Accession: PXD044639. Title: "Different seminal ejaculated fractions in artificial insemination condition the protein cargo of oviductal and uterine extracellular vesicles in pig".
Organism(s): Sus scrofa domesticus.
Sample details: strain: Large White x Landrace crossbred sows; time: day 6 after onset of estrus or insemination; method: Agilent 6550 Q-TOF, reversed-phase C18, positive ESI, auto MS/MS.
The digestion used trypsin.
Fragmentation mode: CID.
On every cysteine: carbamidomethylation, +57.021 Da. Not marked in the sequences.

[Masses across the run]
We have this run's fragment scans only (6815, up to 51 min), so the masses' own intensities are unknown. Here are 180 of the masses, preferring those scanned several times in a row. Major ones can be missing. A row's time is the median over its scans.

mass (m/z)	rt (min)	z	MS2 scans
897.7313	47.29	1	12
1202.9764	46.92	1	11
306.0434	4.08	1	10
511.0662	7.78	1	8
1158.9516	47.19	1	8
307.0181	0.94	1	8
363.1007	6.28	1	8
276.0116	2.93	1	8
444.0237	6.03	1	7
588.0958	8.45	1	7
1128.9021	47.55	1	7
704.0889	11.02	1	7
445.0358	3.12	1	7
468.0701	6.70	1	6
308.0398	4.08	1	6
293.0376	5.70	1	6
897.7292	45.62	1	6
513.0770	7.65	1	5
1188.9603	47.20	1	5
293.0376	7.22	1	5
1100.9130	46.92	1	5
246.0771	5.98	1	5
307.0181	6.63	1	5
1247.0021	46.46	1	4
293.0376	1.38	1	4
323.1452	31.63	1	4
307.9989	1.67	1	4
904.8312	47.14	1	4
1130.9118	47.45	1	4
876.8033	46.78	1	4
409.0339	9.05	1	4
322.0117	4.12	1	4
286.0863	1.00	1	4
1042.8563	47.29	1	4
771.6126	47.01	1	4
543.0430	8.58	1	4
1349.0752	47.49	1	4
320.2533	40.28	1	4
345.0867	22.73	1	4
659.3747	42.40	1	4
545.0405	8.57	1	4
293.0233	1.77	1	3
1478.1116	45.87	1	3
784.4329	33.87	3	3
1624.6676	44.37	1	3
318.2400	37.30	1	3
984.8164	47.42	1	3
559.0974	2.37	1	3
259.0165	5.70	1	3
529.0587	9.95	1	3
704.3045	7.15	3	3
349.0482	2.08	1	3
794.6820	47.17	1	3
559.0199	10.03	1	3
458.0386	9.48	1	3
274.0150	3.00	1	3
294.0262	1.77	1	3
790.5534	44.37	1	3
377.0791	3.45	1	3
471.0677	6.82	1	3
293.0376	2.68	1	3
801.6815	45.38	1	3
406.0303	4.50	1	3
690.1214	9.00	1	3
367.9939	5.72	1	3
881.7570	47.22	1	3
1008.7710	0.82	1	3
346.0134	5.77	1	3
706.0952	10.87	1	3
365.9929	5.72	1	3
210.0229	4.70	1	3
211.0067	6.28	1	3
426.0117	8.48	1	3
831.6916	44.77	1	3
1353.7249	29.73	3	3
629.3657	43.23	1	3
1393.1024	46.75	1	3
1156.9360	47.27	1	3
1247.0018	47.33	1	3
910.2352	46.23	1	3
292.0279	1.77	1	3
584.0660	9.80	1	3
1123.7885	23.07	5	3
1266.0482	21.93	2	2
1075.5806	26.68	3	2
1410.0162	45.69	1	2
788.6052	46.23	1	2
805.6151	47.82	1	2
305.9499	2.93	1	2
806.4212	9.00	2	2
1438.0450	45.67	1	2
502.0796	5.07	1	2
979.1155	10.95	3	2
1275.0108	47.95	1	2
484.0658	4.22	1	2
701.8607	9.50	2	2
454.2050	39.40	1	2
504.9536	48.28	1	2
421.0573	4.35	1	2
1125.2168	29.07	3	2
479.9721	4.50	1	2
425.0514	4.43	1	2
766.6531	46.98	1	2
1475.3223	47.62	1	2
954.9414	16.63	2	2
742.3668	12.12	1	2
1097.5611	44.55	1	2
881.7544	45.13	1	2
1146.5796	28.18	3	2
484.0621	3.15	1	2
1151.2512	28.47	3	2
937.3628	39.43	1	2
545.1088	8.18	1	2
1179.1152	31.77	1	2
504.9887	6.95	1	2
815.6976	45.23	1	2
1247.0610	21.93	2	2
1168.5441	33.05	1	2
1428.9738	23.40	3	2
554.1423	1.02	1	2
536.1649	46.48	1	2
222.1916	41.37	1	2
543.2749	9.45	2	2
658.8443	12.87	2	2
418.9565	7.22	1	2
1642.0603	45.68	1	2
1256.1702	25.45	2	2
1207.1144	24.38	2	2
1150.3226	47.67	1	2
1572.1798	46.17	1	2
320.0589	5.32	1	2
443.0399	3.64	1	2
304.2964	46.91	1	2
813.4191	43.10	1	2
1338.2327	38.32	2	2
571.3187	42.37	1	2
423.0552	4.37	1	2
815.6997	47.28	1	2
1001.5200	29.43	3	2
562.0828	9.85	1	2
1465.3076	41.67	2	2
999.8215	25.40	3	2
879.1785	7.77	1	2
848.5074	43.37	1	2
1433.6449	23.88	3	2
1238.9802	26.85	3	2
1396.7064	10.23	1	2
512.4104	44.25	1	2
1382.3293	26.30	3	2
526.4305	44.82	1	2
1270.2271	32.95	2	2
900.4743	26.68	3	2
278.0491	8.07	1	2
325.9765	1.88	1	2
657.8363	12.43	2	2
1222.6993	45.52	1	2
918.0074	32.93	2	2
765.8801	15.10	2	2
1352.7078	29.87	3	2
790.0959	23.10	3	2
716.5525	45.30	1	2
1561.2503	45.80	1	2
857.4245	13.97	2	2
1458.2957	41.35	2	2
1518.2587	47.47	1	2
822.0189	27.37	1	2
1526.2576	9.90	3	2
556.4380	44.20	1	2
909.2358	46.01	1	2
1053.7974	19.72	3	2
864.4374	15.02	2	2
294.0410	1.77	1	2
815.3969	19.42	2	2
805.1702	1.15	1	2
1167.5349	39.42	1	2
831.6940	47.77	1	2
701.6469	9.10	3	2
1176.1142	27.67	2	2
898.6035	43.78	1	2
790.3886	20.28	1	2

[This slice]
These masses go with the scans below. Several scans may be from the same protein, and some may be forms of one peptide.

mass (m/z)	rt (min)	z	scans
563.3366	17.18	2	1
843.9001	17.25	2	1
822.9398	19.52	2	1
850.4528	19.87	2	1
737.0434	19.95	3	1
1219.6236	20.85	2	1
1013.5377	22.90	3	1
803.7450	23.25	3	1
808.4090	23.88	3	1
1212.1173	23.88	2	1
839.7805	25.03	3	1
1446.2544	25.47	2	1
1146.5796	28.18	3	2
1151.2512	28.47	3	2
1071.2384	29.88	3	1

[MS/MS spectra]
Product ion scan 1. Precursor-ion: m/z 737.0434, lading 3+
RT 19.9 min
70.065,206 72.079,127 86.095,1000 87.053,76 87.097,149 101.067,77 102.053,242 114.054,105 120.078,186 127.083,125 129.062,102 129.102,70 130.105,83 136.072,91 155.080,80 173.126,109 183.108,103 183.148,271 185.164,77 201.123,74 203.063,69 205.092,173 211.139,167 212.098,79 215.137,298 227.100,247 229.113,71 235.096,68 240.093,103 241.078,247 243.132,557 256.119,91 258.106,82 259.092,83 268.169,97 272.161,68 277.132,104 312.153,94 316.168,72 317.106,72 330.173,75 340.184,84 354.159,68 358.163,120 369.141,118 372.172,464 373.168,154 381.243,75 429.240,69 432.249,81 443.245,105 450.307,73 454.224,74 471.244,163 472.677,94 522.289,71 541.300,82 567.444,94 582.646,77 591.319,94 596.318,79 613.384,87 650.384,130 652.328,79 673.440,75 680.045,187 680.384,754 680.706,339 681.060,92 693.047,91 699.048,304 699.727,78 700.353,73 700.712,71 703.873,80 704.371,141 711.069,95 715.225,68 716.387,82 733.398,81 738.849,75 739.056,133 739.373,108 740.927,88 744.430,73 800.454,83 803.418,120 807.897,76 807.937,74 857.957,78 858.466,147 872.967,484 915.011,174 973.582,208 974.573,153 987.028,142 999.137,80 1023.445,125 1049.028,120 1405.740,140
Assigned peaks: none made
Candidate: unknown

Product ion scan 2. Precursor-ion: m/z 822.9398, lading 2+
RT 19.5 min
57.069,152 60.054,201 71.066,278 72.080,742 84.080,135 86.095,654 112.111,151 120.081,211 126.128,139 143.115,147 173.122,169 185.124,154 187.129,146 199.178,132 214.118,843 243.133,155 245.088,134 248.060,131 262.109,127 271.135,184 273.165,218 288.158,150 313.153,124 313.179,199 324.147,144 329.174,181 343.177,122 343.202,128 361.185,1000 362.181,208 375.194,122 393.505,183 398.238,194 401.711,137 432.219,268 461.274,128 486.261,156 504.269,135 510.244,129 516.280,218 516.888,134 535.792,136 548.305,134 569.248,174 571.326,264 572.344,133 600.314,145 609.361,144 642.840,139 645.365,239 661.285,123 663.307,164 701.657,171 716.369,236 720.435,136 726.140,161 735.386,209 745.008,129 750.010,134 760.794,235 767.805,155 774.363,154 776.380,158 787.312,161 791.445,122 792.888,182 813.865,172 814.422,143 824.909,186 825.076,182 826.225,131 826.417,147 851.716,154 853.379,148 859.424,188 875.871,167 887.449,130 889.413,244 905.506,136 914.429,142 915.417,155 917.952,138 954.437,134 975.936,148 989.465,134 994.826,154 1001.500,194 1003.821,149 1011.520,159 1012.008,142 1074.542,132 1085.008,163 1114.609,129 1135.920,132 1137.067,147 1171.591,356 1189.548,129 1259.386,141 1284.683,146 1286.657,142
Assigned peaks:
mz,ion
72.080,Imm-V
86.095,Imm-L/I
120.081,Imm-F
214.118,b2
343.177,b3-H2O
361.185,b3
398.238,int(LGLN)
432.219,int(NFLG)
516.280,y4
642.840,y11(2+)
716.369,y12(2+)
774.363,y6
814.422,prec-NH3(2+)
887.449,y7
1001.500,y8
1171.591,y10
1284.683,y11
Candidate: VNFLGLNLEEQQAR[Methyl]
Posterior probability: 65%
Also possible: VNFLGLNLEE[Methyl]QQAR (10%); VNFLGLNLE[Methyl]EQQAR (10%)
Too few site-determining ions to place the modification firmly.

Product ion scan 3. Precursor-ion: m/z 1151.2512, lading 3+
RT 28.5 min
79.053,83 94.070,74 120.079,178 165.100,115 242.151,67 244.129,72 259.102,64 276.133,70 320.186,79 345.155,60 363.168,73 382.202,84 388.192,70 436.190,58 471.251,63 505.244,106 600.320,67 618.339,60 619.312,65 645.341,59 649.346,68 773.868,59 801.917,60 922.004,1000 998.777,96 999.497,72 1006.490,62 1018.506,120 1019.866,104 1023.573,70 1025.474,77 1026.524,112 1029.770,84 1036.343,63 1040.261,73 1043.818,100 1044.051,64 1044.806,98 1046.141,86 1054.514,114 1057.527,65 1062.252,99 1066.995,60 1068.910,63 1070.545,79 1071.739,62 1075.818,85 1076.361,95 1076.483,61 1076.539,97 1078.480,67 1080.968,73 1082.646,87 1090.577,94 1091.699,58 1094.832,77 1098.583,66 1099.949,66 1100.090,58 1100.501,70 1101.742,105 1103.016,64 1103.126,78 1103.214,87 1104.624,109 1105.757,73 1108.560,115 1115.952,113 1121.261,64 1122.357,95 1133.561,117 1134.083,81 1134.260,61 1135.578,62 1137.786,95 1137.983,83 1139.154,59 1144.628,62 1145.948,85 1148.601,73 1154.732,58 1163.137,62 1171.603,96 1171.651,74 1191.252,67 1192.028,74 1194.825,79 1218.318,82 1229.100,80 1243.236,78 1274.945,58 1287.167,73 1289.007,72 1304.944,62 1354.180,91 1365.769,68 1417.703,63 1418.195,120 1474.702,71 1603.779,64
Assigned peaks: none made
Candidate: none found

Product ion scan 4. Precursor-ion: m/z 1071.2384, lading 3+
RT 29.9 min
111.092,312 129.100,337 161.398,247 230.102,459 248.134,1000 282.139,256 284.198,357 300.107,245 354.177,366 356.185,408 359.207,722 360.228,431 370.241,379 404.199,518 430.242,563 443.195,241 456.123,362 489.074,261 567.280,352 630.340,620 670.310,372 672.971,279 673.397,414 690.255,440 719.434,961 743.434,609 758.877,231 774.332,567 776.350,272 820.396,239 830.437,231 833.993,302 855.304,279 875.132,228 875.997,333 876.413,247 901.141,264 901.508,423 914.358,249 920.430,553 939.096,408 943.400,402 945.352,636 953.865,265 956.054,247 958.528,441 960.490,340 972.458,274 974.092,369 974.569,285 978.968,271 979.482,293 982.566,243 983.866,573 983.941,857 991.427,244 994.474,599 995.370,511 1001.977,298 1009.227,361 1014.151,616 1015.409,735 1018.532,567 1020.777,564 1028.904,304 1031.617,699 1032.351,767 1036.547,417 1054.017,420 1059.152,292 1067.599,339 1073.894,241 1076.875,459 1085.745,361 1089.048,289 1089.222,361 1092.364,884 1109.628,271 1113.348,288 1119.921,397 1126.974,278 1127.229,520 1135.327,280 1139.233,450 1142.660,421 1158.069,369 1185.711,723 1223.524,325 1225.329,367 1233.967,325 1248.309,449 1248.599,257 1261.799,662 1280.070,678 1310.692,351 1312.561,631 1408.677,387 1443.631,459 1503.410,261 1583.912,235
Assigned peaks:
mz,ion
359.207,y3
430.242,y4
901.508,y9
958.528,y10
1142.660,y12
Candidate: SETIATYALCSFANIGSLGIAIGGLTSIAPSR
Posterior probability: 60%
Also possible: nothing close

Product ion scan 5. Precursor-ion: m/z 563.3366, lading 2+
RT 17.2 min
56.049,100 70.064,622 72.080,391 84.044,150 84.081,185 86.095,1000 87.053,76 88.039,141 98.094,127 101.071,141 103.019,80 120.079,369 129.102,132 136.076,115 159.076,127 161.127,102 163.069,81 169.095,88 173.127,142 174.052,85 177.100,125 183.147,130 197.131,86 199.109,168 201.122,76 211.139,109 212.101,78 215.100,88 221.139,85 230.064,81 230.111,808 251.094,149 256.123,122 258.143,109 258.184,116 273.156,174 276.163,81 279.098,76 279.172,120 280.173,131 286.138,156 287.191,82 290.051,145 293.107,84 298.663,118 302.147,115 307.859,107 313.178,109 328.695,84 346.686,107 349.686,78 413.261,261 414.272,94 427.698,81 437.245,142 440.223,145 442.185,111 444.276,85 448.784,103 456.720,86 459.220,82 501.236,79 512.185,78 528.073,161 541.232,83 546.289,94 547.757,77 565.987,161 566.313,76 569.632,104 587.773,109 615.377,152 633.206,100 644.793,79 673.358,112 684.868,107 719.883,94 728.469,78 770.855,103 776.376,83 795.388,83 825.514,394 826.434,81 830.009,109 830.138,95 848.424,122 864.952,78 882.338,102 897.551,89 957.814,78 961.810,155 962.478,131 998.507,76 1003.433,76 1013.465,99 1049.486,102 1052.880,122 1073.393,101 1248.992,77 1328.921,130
Assigned peaks: none made
Candidate: unassigned

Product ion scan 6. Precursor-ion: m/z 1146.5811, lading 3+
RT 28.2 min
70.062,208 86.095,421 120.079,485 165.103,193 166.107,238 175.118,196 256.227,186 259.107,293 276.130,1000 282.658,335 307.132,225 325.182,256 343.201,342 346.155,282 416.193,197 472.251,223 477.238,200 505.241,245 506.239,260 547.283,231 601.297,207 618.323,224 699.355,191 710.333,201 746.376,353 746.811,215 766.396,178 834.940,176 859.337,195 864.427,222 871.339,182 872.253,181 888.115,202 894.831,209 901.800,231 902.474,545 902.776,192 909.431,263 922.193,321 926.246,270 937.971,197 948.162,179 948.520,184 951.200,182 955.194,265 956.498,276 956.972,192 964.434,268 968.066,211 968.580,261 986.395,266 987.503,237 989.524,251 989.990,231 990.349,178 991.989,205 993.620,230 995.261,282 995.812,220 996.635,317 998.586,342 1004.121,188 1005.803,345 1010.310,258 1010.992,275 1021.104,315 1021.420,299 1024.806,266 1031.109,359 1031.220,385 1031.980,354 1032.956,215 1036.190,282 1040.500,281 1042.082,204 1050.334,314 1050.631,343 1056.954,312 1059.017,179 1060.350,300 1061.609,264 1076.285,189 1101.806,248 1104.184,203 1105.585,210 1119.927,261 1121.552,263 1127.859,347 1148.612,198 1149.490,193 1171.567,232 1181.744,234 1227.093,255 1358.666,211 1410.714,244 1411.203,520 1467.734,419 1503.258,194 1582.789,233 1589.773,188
Assigned peaks:
mz,ion
86.095,Imm-L/I
120.079,Imm-F
259.107,b2-NH3
276.130,b2
416.193,b4-H2O
505.241,b5
601.297,b6-NH3
618.323,b6
699.355,y6
746.376,b8
766.396,y13(2+)
1410.714,y26(2+)
Candidate: FQSAAIGALQEASEAYLVGLFEDTNLCAIHAK
Posterior probability: 60%
Also possible: nothing close

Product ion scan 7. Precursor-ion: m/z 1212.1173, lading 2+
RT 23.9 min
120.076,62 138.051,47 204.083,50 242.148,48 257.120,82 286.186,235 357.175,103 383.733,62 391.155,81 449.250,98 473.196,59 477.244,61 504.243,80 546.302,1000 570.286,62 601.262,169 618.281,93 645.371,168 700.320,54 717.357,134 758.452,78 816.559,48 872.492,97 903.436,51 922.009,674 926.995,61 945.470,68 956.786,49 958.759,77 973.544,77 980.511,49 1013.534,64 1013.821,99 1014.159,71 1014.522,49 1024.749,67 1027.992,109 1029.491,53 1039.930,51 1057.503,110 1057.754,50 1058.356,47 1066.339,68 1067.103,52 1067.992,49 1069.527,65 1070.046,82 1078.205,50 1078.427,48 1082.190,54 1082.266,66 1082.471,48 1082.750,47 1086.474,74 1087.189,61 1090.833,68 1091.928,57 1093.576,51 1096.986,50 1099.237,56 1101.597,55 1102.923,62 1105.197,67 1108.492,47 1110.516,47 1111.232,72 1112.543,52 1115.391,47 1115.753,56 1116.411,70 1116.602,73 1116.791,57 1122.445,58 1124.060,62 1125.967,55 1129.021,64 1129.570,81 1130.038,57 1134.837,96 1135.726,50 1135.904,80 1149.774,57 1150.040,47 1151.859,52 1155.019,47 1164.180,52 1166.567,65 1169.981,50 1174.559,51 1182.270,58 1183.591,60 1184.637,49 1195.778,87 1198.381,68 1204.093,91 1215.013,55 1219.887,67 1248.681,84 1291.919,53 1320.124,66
Assigned peaks:
mz,ion
242.148,int(GAL)
286.186,y2
357.175,int(DGAL)
391.155,b4
449.250,y3
504.243,b5
546.302,y4
601.262,b6-NH3
618.281,b6
645.371,y5
700.320,b7-NH3
717.357,b7
758.452,y6
872.492,y7
945.470,b9
973.544,y8
1029.491,b10-NH3
1101.597,y9
1129.570,y20-H2O(2+)
1248.681,y10
Candidate: FDGALNVDLTEFQTNLVPYPR[Methyl]
Posterior probability: 90%
Also possible: nothing close

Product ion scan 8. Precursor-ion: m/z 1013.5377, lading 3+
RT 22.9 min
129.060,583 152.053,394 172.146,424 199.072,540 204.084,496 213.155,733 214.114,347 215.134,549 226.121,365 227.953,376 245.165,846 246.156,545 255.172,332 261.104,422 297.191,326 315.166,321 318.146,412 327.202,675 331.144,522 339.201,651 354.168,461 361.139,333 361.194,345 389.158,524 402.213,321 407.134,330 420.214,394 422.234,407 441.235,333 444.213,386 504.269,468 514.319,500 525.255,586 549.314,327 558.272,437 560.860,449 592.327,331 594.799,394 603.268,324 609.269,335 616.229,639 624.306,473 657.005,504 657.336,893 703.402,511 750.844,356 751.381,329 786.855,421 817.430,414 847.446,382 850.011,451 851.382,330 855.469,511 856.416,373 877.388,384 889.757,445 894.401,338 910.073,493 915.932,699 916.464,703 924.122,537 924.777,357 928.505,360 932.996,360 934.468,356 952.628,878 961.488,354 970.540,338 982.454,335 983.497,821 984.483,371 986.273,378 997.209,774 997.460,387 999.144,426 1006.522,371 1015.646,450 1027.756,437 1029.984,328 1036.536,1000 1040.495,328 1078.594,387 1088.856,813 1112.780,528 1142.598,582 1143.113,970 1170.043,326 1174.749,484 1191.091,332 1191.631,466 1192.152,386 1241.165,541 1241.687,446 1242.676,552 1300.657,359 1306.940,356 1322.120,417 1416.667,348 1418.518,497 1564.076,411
Assigned peaks: none made
Candidate: no peptide assigned

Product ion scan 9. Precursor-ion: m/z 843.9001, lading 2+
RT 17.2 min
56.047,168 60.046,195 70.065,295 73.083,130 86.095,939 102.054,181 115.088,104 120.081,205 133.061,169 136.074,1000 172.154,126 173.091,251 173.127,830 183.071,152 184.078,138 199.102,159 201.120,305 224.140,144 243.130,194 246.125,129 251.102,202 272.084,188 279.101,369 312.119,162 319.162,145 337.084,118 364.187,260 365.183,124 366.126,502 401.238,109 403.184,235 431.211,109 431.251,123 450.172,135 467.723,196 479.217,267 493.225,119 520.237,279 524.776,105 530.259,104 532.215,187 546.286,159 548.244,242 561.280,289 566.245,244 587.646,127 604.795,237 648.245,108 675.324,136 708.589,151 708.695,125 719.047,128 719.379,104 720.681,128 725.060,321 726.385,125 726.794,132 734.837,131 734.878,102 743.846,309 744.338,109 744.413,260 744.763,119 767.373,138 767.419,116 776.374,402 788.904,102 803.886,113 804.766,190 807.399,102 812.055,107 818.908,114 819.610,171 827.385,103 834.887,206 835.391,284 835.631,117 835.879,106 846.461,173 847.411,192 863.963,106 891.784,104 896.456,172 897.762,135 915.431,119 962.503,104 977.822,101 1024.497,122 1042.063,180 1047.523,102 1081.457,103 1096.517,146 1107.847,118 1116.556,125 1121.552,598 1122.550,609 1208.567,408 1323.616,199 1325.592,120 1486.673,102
Assigned peaks: none made
Candidate: no peptide assigned

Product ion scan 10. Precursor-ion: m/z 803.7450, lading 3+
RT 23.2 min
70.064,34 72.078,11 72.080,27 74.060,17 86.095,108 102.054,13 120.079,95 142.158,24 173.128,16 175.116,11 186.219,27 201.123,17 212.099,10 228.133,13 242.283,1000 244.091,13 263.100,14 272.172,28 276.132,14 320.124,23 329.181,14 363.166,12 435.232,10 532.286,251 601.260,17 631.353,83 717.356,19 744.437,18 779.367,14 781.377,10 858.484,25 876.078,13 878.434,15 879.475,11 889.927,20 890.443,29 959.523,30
Relative to scan 7, the neutral mass is about 14.01 Da lighter. Shared peaks include scan 7's b7. Moved by the same mass: scan 7's y2 to 272.172, y3 to 435.232, y4 to 532.286, y5 to 631.353, y6 to 744.437.
Assigned peaks:
mz,ion
70.064,Imm-P
72.080,Imm-V
74.060,Imm-T
86.095,Imm-L/I
102.054,Imm-E
120.079,Imm-F
175.116,y1
244.091,int(DGA)
263.100,b2
272.172,y2
320.124,b3
329.181,int(TNL)
435.232,y3
532.286,y4
601.260,b6-NH3
631.353,y5
717.356,b7
744.437,y6
858.484,y7
959.523,y8
Candidate: FDGALNVDLTEFQTNLVPYPR
Posterior probability: 99%
Also possible: nothing close

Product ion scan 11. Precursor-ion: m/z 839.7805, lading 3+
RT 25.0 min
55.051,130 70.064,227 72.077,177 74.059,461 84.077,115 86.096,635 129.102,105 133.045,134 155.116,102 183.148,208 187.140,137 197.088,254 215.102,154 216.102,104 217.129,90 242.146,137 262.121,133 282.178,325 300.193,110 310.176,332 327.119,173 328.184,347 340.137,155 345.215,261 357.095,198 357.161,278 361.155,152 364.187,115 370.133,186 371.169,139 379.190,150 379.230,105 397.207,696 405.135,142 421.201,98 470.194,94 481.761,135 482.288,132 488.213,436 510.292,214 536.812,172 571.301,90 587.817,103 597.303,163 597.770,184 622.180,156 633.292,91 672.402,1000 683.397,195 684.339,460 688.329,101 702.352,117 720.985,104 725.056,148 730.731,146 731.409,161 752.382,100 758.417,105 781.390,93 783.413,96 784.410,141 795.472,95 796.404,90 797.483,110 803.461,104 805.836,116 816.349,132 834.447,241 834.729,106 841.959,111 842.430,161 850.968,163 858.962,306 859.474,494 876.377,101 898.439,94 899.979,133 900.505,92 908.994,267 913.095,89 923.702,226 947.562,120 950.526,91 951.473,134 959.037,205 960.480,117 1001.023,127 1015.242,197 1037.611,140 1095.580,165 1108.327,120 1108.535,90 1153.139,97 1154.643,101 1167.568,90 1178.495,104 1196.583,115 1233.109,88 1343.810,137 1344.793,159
Assigned peaks:
mz,ion
70.064,Imm-P
74.059,y1(2+)
86.096,Imm-L/I
129.102,y1-H2O
197.088,b2-H2O
215.102,b2
300.193,a3
310.176,b3-H2O
328.184,b3
488.213,b4
510.292,y10-NH3(2+)
672.402,y13(2+)
684.339,b6-H2O
702.352,b6
758.417,y15(2+)
783.413,b7-H2O
795.472,y7
858.962,y17(2+)
898.439,b8-NH3
899.979,y18-NH3(2+)
950.526,y19-NH3(2+)
959.037,y19(2+)
1095.580,y21(2+)
1343.810,y13
Candidate: [Acetyl]-ATLCLTVNSGDPPLGALLAVEHVK
Posterior probability: 90%
Also possible: nothing close

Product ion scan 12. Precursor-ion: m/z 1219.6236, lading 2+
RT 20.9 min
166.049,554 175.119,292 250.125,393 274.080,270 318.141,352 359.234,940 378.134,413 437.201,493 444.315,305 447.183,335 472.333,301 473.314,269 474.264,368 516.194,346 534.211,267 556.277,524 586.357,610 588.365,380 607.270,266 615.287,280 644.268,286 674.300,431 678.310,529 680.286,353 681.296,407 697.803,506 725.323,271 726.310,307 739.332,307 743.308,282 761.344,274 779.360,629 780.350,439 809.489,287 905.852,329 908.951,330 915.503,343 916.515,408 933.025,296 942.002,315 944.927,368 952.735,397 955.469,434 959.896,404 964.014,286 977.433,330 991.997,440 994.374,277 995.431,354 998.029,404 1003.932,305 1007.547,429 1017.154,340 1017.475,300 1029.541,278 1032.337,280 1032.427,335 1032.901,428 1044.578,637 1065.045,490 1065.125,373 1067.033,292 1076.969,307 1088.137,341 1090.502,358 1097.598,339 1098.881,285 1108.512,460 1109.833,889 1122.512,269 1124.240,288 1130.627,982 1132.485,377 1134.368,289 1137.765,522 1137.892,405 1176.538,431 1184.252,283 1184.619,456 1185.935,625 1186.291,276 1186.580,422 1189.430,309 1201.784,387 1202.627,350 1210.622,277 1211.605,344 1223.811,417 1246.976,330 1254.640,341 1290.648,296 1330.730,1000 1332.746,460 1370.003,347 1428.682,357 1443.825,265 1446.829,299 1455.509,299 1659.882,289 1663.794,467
Assigned peaks:
mz,ion
175.119,y1
318.141,b3-H2O
359.234,y3
447.183,b4-H2O
472.333,y4
534.211,b5-H2O
586.357,y5
680.286,b6
761.344,b7-H2O
779.360,b7
977.433,b9-H2O
995.431,b9
1090.502,b10-H2O
1108.512,b10
1130.627,y10
1210.622,prec-H2O(2+)
1330.730,y12
1443.825,y13
1659.882,y15
Candidate: STFESQVSEISISQSEINLALR
Posterior probability: 90%
Also possible: nothing close

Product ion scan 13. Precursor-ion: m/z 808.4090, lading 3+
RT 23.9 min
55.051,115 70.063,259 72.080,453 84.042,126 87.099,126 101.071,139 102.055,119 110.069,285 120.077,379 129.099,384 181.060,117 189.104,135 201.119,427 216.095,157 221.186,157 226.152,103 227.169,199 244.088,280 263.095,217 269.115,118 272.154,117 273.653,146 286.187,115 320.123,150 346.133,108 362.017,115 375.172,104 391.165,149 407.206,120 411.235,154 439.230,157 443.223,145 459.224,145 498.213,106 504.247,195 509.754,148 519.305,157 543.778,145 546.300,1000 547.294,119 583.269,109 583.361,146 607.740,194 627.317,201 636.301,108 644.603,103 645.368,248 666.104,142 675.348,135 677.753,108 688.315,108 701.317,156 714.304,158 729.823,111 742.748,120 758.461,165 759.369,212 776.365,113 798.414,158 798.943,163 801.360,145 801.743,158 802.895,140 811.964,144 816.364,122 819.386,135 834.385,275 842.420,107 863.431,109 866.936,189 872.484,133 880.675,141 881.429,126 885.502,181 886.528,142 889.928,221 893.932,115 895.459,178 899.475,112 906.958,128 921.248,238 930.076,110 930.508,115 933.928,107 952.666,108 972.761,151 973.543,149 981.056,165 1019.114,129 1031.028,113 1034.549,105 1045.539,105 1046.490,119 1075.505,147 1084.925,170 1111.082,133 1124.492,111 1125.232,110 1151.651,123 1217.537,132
Assigned peaks:
mz,ion
70.063,Imm-P
72.080,Imm-V
101.071,Imm-Q
102.055,Imm-E
273.653,y4(2+)
286.187,y2
320.123,b3
391.165,b4
504.247,b5
546.300,y4
645.368,y5
758.461,y6
872.484,y7
973.543,y8
Candidate: FDGALNVDLTEFQTNLVPYPR[Methyl]
Posterior probability: 40%
Also possible: nothing close

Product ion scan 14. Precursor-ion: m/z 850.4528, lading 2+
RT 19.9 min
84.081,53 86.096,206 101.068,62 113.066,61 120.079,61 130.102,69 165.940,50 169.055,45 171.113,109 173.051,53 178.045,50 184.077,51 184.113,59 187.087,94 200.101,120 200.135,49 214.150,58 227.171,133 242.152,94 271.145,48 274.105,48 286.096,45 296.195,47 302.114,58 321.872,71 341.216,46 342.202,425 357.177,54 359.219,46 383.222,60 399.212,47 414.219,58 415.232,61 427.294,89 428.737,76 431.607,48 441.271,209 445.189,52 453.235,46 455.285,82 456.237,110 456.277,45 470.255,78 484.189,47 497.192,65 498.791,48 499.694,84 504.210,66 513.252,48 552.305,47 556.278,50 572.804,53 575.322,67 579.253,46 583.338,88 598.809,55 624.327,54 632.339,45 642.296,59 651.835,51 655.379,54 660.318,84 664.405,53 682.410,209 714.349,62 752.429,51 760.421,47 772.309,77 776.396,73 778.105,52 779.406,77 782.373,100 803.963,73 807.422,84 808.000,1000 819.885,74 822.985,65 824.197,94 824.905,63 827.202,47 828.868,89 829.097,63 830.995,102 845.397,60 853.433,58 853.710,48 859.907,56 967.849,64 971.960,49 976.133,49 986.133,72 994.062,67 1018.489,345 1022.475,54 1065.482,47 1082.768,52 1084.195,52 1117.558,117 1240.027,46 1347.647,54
Assigned peaks:
mz,ion
84.081,Imm-K-NH3
86.096,Imm-L/I
120.079,Imm-F
342.202,b3
455.285,b4
583.338,b5
660.318,y6
664.405,b6-H2O
682.410,b6
1018.489,y9
1117.558,y10
Candidate: LLDIQVPNFPADETK
Posterior probability: 90%
Also possible: nothing close

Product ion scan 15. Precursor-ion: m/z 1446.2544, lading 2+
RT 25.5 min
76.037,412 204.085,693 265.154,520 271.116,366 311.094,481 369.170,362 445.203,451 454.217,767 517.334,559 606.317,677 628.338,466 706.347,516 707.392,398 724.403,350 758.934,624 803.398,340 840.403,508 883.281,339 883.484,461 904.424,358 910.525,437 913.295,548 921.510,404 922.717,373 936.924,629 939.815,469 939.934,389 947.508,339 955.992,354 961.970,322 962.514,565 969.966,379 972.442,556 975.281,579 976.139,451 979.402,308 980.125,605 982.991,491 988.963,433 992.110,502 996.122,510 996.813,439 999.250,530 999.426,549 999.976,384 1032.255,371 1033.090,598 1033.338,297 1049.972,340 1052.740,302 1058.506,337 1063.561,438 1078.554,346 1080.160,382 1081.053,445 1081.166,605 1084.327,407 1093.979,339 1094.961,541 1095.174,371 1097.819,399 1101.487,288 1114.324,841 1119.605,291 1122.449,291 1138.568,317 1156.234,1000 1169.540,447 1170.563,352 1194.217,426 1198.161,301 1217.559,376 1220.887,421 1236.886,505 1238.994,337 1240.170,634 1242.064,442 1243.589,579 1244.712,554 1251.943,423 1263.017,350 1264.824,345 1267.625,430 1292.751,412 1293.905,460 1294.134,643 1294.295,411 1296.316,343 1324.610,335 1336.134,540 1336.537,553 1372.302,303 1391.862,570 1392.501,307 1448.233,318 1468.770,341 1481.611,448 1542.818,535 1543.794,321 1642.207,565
Assigned peaks:
mz,ion
606.317,y5
628.338,b6
883.484,b9
947.508,y8
1267.625,y25-NH3(2+)
1542.818,b15
Candidate: QLVSEAIAAGIFNDLGSGSNIDLCVISK
Posterior probability: 55%
Also possible: nothing close

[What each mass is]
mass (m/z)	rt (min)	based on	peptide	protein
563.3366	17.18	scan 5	unlabelled	-
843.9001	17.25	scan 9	unlabelled	-
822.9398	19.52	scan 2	VNFLGLNLEEQQAR[Methyl] (site uncertain)	ACE
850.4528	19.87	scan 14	LLDIQVPNFPADETK	QARS1
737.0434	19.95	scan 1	unlabelled	-
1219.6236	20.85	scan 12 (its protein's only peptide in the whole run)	STFESQVSEISISQSEINLALR	Aldehyde dehydrogenase (A0A480J2W5) (rests on one peptide)
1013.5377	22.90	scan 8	unlabelled	-
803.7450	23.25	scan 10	FDGALNVDLTEFQTNLVPYPR	TUBA1B (or a close relative)
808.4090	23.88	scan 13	FDGALNVDLTEFQTNLVPYPR[Methyl] (only a guess)	TUBA1B (or a close relative), if the peptide is right
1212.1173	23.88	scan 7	FDGALNVDLTEFQTNLVPYPR[Methyl]	TUBA1B (or a close relative)
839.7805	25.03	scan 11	[Acetyl]-ATLCLTVNSGDPPLGALLAVEHVK	Bifunctional glutamate/proline--tRNA ligase (A0A480K0L8)
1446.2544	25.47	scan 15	QLVSEAIAAGIFNDLGSGSNIDLCVISK (uncertain)	PSMB7, if the peptide is right
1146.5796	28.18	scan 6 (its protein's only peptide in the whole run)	FQSAAIGALQEASEAYLVGLFEDTNLCAIHAK (uncertain)	H3-3A, if the peptide is right (rests on one peptide)
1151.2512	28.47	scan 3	unlabelled	-
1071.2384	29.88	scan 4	SETIATYALCSFANIGSLGIAIGGLTSIAPSR (uncertain)	SLC28A3, if the peptide is right